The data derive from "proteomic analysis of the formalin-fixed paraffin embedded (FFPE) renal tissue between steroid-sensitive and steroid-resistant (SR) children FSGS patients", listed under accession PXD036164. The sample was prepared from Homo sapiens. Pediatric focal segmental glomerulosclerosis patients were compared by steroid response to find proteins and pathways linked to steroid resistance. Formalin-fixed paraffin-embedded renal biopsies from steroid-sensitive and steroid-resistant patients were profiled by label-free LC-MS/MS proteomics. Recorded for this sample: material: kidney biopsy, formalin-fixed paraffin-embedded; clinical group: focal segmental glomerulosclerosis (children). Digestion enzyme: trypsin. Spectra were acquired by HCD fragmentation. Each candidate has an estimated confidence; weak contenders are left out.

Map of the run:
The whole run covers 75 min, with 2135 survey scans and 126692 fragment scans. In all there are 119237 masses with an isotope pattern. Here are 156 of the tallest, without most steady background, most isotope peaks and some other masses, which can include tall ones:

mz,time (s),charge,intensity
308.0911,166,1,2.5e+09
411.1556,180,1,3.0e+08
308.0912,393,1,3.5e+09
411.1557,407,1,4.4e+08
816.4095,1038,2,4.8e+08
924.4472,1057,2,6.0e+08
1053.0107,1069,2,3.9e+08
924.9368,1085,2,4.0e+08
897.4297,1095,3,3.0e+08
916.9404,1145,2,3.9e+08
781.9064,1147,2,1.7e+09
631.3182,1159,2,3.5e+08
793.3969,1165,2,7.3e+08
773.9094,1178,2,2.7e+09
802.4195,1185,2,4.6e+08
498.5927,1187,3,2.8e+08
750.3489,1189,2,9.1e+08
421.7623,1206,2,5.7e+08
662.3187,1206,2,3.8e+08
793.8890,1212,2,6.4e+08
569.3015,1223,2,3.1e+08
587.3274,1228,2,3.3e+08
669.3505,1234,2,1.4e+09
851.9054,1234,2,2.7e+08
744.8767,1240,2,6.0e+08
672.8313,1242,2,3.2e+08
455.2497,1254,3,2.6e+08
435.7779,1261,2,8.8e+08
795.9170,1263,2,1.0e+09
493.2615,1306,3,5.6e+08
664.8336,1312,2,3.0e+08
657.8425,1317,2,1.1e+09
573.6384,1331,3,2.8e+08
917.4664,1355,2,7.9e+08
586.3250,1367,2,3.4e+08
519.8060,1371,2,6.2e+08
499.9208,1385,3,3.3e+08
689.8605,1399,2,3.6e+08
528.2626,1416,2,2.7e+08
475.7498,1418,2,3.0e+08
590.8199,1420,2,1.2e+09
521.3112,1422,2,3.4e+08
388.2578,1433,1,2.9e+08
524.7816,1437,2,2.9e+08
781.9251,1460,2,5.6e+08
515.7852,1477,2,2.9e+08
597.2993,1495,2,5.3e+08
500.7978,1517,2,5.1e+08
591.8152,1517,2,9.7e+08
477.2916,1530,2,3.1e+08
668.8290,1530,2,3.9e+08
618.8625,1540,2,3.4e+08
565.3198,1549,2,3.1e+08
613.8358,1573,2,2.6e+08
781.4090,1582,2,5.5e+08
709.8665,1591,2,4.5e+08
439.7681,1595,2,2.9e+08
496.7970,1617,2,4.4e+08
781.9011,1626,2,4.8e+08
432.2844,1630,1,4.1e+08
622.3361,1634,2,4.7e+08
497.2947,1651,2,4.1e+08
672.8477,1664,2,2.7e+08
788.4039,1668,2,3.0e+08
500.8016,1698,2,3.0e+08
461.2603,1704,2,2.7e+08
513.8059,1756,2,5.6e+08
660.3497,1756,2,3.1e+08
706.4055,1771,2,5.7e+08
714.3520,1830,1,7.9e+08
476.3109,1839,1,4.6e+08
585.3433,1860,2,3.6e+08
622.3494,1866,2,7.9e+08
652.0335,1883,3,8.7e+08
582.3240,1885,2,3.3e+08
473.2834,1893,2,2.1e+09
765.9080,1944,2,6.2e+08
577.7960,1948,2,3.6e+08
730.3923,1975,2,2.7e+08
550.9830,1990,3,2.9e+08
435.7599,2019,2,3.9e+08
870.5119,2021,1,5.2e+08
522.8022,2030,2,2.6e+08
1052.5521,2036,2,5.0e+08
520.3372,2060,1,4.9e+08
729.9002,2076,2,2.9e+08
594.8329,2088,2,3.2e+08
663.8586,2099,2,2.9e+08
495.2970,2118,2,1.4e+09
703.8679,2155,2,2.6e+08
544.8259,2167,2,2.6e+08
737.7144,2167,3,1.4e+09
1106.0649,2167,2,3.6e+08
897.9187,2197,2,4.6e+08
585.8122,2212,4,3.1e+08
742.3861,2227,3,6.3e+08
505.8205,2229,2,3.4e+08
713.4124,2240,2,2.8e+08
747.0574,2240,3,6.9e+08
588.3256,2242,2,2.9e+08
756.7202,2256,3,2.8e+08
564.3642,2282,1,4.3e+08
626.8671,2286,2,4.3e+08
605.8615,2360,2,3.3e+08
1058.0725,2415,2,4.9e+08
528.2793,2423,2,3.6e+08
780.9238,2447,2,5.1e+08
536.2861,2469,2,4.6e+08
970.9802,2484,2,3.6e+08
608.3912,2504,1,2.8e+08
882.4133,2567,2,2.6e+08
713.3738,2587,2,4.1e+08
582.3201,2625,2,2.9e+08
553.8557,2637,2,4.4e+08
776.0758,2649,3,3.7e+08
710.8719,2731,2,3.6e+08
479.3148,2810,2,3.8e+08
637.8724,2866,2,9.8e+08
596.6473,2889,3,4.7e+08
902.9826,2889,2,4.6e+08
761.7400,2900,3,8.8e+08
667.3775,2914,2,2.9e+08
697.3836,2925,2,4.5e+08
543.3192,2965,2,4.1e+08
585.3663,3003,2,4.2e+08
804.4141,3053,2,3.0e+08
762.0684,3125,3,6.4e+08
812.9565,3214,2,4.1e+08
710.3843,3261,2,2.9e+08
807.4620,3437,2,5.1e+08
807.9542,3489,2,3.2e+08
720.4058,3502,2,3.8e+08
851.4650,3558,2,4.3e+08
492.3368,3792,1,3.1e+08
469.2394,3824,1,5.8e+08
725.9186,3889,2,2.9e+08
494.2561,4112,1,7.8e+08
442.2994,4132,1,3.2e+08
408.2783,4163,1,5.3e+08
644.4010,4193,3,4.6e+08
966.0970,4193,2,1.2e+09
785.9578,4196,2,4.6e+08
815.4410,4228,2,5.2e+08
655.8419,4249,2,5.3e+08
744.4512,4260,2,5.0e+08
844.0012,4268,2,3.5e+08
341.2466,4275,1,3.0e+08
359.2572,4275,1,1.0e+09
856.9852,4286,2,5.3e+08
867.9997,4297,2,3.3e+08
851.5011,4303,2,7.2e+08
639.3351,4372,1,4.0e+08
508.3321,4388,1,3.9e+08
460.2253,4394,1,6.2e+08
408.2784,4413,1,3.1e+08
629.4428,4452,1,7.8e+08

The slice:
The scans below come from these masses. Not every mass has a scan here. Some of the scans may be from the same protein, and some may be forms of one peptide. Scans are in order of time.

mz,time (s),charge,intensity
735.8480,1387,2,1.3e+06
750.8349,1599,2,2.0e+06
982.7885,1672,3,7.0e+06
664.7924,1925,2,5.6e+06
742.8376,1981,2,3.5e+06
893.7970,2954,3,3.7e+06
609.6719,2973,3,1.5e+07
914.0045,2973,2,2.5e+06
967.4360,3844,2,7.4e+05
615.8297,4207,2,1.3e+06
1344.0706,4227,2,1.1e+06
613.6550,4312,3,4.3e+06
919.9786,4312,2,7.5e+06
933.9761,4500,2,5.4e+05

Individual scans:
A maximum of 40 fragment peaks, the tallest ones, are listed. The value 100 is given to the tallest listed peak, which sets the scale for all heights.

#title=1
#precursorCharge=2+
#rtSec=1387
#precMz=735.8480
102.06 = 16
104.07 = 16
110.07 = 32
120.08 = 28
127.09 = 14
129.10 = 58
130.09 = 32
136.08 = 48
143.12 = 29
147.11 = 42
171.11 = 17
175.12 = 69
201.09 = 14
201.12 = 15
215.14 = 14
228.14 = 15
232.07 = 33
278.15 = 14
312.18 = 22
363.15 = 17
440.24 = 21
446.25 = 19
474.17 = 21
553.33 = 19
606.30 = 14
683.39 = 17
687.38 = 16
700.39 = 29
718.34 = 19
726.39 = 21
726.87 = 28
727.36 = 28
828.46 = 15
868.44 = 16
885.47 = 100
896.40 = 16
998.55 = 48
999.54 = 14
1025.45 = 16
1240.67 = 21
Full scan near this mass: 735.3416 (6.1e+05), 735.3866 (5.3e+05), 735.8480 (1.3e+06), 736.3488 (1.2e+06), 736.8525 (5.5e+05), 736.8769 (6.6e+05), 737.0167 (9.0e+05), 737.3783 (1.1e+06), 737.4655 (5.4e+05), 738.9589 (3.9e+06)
ID: K(+14.02)SFPC(+57.02)FDEPAMK (unlikely); alternatively KSFPC(+57.02)FD(+14.02)EPAMK (unlikely)
From: Aminopeptidase N (ANPEP, P15144), if the peptide is right
Peak labels (best match):
102.06: immonium E
120.08: immonium F
129.10: y1-H2O
130.09: y1-NH3
147.11: y1
278.15: y2
446.25: y4
896.40: b7
1025.45: b8

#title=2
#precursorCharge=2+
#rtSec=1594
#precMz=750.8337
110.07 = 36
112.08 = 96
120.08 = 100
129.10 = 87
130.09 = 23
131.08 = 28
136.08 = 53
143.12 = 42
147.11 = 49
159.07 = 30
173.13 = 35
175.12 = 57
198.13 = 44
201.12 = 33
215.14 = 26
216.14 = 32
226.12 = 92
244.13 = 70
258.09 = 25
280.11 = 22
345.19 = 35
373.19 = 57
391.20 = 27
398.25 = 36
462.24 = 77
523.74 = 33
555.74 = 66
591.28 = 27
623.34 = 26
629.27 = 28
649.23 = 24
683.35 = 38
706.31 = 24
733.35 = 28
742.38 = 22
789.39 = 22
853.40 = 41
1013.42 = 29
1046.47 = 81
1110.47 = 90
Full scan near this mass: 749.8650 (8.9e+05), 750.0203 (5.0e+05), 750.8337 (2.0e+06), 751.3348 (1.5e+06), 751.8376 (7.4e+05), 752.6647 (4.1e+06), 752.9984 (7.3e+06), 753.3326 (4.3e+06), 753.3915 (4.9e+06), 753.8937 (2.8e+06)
ID: K(+27.99)SFPC(+57.02)FDEPAM(+15.99)K (probable)
From: Aminopeptidase N (ANPEP, P15144)
Peak labels:
120.08: immonium F
129.10: a1
130.09: y1-NH3
147.11: y1
216.14: a2
226.12: b2-H2O
244.13: b2
258.09: int. PC(+57.02)
373.19: b3-H2O
391.20: b3
462.24: y4
523.74: y9-CH4SO++
555.74: y9++
591.28: y5
629.27: y10++
706.31: y6
789.39: y7-CH4SO
853.40: y7
1013.42: y8
1046.47: y9-CH4SO
1110.47: y9

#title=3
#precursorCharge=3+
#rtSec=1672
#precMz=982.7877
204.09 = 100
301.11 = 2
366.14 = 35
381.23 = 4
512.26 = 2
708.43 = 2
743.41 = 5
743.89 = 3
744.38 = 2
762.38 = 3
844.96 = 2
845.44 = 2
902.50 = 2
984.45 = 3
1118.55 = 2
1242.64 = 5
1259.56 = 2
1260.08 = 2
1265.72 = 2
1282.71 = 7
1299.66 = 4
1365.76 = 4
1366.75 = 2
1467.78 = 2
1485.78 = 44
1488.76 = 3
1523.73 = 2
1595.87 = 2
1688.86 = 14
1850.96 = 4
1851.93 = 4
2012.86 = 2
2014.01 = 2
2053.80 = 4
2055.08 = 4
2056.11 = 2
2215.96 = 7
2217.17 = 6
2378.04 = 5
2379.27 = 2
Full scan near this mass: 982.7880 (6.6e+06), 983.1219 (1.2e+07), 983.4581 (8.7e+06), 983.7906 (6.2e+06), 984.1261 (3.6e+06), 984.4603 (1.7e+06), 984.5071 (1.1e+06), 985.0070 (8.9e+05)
ID: AEFNITLIHPK, glycosylated (about 1664 Da of glycan, composition uncertain) (probable)
From: Aminopeptidase N (ANPEP, P15144)
Peak labels:
204.09: oxonium HexNAc
366.14: oxonium HexHexNAc
381.23: y3
708.43: y6
743.41: Y1++
902.50: b8
1282.71: Y0
1485.78: Y1
1688.86: Y2
1850.96: Y3

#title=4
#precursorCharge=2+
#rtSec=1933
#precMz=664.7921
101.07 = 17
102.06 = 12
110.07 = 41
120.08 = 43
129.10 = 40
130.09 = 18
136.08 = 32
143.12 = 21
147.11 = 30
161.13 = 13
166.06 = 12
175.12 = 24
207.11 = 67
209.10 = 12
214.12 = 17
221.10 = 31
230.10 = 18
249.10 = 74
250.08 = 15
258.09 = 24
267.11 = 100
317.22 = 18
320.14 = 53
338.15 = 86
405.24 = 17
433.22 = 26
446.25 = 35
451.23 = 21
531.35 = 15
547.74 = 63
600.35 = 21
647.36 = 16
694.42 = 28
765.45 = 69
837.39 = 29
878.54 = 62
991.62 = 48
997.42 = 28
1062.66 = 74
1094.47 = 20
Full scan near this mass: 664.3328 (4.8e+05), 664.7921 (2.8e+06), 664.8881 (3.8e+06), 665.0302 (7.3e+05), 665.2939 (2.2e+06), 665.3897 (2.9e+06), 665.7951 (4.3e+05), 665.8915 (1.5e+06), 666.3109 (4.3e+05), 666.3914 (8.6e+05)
ID: SFPC(+57.02)FDEPAMK (confident)
From: Aminopeptidase N (ANPEP, P15144)
Peak labels:
102.06: immonium E
120.08: immonium F
129.10: y1-H2O
130.09: y1-NH3
147.11: y1
207.11: a2
446.25: y4
547.74: y9++
837.39: y7
997.42: y8
1094.47: y9

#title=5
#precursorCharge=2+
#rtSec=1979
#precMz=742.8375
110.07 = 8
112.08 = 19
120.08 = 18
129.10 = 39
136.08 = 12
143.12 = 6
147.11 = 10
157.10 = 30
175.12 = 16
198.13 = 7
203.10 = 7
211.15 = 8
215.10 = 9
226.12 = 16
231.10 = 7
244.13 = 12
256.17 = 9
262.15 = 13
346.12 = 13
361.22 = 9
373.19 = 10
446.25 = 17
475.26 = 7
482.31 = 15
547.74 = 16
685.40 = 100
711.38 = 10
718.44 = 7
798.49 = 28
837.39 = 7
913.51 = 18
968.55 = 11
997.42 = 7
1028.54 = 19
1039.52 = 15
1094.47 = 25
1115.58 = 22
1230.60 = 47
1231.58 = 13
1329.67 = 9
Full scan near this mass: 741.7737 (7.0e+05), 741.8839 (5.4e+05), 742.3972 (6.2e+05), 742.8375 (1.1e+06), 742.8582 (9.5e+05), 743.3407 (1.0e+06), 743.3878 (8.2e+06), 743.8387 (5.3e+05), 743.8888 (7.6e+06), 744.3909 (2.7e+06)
Compared with scan 2, this peptide measures about 15.99 Da lighter. Shared peaks include scan 2's b2 and y1. Moved by the same mass, divided by the ion's charge: that scan's y4 to 446.25, y7 to 837.39, y8 to 997.42, y9 to 1094.47, y9++ to 547.74.
ID: K(+27.99)SFPC(+57.02)FDEPAMK (probable)
From: Aminopeptidase N (ANPEP, P15144)
Peak labels:
120.08: immonium F
129.10: a1
147.11: y1
226.12: b2-H2O
244.13: b2
373.19: b3-H2O
446.25: y4
547.74: y9++
837.39: y7
997.42: y8
1094.47: y9

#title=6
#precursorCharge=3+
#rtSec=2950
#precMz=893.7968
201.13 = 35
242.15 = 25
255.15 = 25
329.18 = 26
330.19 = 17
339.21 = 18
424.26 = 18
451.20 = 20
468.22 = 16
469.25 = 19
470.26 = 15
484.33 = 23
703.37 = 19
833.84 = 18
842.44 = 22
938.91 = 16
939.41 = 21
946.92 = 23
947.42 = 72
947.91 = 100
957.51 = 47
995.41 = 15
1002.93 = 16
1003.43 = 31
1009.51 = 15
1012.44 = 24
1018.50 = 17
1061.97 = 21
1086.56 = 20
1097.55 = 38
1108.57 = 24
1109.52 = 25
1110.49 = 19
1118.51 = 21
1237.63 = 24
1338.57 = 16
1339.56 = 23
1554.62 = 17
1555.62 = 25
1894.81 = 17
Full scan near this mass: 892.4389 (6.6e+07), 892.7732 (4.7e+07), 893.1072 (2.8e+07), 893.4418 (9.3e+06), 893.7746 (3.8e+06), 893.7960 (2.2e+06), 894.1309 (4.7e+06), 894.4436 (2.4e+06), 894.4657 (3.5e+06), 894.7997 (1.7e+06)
ID: GVGGSQPPDIDKTELVEPTEYLVVH (possible)
From: Aminopeptidase N (ANPEP, P15144), if the peptide is right
Peak labels:
255.15: y2
468.22: b6-H2O
842.44: y7-H2O
957.51: y8
1086.56: y9
1097.55: y19++

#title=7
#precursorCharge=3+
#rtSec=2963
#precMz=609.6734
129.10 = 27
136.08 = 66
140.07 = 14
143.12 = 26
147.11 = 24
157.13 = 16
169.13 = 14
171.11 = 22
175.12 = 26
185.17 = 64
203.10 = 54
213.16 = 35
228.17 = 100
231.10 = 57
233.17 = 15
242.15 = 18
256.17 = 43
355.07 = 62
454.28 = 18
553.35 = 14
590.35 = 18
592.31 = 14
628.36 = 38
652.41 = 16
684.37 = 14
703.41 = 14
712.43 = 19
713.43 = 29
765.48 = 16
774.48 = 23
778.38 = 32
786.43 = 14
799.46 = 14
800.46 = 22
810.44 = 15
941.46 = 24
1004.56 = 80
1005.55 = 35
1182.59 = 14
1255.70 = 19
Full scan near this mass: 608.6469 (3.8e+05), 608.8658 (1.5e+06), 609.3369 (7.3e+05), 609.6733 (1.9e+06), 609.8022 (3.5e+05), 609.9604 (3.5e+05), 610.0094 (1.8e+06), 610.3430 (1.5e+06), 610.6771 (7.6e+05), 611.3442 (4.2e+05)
ID: TELVEPTEYLVVH(+57.02)LK (possible)
From: Aminopeptidase N (ANPEP, P15144), if the peptide is right
Peak labels:
129.10: y1-H2O
136.08: immonium Y
147.11: y1
203.10: a2
231.10: b2
454.28: y3
553.35: y4
628.36: y10++
652.41: y5
684.37: y11-NH3++
1255.70: y10

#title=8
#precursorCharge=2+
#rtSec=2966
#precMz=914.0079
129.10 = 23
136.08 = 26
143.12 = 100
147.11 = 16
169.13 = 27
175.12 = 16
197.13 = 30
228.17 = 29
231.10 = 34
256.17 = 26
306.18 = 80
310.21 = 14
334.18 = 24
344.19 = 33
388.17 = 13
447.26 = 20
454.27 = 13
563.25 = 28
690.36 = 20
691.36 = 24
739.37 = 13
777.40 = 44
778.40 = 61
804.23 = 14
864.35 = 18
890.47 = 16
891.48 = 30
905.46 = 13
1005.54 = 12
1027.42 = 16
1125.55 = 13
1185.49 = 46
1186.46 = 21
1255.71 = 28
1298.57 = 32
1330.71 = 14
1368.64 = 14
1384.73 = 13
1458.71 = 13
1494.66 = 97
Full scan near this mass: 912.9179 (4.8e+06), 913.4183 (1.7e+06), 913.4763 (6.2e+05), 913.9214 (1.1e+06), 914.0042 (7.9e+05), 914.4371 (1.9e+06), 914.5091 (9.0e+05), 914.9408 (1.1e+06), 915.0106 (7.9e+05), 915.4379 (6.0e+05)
ID: TELVEPTEYLVVH(+57.02)LK (possible)
From: Aminopeptidase N (ANPEP, P15144), if the peptide is right
Peak labels:
129.10: y1-H2O
136.08: immonium Y
147.11: y1
231.10: b2
344.19: b3
454.27: y3
1255.71: y10
1384.73: y11

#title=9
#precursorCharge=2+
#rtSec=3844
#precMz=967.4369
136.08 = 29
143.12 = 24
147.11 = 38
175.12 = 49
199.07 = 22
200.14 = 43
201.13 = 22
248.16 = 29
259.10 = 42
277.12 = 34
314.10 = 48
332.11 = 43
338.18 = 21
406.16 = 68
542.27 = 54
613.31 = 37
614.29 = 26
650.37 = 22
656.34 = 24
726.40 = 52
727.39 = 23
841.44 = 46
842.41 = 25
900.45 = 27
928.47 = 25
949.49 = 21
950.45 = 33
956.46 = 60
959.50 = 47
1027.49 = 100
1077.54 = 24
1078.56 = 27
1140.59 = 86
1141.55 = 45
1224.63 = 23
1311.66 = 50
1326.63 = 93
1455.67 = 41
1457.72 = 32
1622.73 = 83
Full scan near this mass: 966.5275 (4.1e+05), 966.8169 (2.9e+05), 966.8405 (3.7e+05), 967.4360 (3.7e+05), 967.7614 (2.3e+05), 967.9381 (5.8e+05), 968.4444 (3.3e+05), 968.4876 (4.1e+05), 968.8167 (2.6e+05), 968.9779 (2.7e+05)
ID: DSEFEGELADDLAGFYR (confident)
From: Aminopeptidase N (ANPEP, P15144)
Peak labels:
136.08: immonium Y
175.12: y1
277.12: int. EF
314.10: b3-H2O
332.11: b3
338.18: y2
406.16: int. EFE
542.27: y4
613.31: y5
726.40: y6
841.44: y7
956.46: y8
1027.49: y9
1140.59: y10
1326.63: y12
1455.67: y13

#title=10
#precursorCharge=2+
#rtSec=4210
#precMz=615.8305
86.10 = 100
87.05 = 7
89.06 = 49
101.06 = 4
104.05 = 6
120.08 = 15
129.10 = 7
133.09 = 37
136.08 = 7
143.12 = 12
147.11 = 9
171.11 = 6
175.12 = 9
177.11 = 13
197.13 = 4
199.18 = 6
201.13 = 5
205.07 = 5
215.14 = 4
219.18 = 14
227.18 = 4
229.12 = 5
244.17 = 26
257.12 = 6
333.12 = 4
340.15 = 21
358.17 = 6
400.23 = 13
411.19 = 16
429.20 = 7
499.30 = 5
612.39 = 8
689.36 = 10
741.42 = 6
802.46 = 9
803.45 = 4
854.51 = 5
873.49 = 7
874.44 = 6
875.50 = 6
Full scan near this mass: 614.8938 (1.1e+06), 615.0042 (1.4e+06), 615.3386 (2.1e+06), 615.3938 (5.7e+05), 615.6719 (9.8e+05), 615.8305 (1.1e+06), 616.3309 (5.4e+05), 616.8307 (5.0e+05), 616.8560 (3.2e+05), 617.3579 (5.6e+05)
ID: (+27.99)-DLTALSNMLPK (likely)
From: Aminopeptidase N (ANPEP, P15144), if the peptide is right
Peak labels:
86.10: immonium L/I
104.05: immonium M
129.10: y1-H2O
147.11: y1
201.13: int. LS
229.12: a2
244.17: y2
257.12: b2
333.12: int. SNM
340.15: b3-H2O
358.17: b3
411.19: b4-H2O
429.20: b4
689.36: y6
802.46: y7
873.49: y8

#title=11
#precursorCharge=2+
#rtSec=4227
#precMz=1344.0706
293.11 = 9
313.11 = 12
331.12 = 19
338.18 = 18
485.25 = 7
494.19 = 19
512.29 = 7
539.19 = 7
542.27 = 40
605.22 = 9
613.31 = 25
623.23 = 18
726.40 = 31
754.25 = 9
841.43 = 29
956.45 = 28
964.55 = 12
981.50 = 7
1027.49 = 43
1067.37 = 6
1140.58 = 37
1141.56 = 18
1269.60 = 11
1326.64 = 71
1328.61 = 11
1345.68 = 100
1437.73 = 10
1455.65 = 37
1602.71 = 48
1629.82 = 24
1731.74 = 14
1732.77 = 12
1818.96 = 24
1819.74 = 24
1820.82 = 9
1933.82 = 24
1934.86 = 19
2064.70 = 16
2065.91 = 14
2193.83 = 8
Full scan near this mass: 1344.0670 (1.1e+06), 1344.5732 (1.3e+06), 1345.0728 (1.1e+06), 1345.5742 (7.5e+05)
Relative to scan 9, this peptide measures about 753.27 Da heavier. The peaks in common include scan 9's y5, y6, y7, y8, y9, y10, y12 and y13.
ID: DSQYEMDSEFEGELADDLAGFYR (confident)
From: Aminopeptidase N (ANPEP, P15144)
Peak labels:
293.11: int. YE
313.11: b3-H2O
331.12: b3
338.18: y2
485.25: y3
494.19: b4
542.27: y4
605.22: b5-H2O
613.31: y5
623.23: b5
726.40: y6
841.43: y7
956.45: y8
1027.49: y9
1067.37: b9-H2O
1140.58: y10
1269.60: y11
1326.64: y12
1455.65: y13
1602.71: y14
1933.82: y17

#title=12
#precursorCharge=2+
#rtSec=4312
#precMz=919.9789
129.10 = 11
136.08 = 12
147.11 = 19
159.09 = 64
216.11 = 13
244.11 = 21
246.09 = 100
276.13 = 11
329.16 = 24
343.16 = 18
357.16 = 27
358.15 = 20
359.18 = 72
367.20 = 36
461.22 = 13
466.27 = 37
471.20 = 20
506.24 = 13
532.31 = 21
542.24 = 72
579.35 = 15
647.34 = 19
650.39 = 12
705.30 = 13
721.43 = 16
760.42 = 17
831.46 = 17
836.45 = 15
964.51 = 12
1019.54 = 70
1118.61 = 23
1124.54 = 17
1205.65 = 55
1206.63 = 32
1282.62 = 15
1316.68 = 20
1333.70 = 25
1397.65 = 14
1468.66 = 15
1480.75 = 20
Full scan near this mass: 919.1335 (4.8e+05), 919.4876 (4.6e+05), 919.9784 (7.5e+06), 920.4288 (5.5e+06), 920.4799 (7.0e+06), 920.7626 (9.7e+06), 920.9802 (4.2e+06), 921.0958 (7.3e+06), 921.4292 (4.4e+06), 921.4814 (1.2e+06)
ID: MNLFQSVTSALDNSLAK (confident)
From: 2-oxoisovalerate dehydrogenase subunit beta, mitochondrial (BCKDHB, P21953)
Peak labels:
129.10: y1-H2O
147.11: y1
246.09: b2
276.13: int. FQ
343.16: int. LDN
359.18: b3
506.24: b4
532.31: y5
647.34: y6
760.42: y7
831.46: y8
1019.54: y10
1118.61: y11
1205.65: y12
1316.68: y13-NH3
1333.70: y13

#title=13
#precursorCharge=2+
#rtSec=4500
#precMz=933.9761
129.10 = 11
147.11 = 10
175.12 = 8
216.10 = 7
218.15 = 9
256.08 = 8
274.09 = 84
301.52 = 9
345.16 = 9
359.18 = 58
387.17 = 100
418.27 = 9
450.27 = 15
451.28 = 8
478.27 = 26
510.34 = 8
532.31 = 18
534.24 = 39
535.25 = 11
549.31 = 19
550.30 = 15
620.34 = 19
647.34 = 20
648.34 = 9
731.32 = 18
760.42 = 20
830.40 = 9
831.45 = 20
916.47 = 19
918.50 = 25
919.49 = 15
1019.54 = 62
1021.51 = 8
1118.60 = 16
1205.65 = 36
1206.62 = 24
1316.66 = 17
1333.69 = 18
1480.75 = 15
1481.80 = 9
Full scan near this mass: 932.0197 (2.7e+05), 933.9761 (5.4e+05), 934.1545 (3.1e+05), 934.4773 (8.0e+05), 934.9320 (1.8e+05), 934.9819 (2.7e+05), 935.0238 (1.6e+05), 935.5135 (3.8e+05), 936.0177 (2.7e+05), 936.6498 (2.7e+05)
Compared with scan 12, this peptide measures about 27.99 Da heavier. Shared peaks include scan 12's y5, y6, y7, y8, y10, y11, y12 and y13. Moved by the same mass: that scan's b2 to 274.09, b3 to 387.17, b4 to 534.24.
ID: (+27.99)-MNLFQSVTSALDNSLAK (probable)
From: 2-oxoisovalerate dehydrogenase subunit beta, mitochondrial (BCKDHB, P21953)
Peak labels:
129.10: y1-H2O
147.11: y1
218.15: y2
256.08: b2-H2O
274.09: b2
359.18: a3
387.17: b3
418.27: y4
532.31: y5
534.24: b4
647.34: y6
731.32: b6-H2O
760.42: y7
830.40: b7-H2O
831.45: y8
918.50: y9
1019.54: y10
1118.60: y11
1205.65: y12
1316.66: y13-NH3
1333.69: y13
1480.75: y14

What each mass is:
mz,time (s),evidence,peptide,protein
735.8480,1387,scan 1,K(+14.02)SFPC(+57.02)FDEPAMK (only a guess),"ANPEP, if the peptide is right"
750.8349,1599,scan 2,K(+27.99)SFPC(+57.02)FDEPAM(+15.99)K,ANPEP
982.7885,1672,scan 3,AEFNITLIHPK carrying about 1664 Da of N-glycan of unsettled composition,ANPEP
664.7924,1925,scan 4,SFPC(+57.02)FDEPAMK,ANPEP
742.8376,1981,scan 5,K(+27.99)SFPC(+57.02)FDEPAMK,ANPEP
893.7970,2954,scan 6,GVGGSQPPDIDKTELVEPTEYLVVH (uncertain),"ANPEP, if the peptide is right"
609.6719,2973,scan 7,TELVEPTEYLVVH(+57.02)LK (only a guess),"ANPEP, if the peptide is right"
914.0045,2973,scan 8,TELVEPTEYLVVH(+57.02)LK (only a guess),"ANPEP, if the peptide is right"
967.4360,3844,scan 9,DSEFEGELADDLAGFYR,ANPEP
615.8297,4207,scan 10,(+27.99)-DLTALSNMLPK (uncertain),"ANPEP, if the peptide is right"
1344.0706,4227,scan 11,DSQYEMDSEFEGELADDLAGFYR,ANPEP
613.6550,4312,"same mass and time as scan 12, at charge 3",MNLFQSVTSALDNSLAK,BCKDHB
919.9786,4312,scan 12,MNLFQSVTSALDNSLAK,BCKDHB
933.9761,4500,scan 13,(+27.99)-MNLFQSVTSALDNSLAK,BCKDHB

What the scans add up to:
- Scans 2, 3, 4, 5, 9 and 11: 5 peptides of Aminopeptidase N (ANPEP, P15144). These scans cover residues 173-195 and 219-241 of its 967 residues. Scans 1, 6, 7, 8 and 10 may belong here too.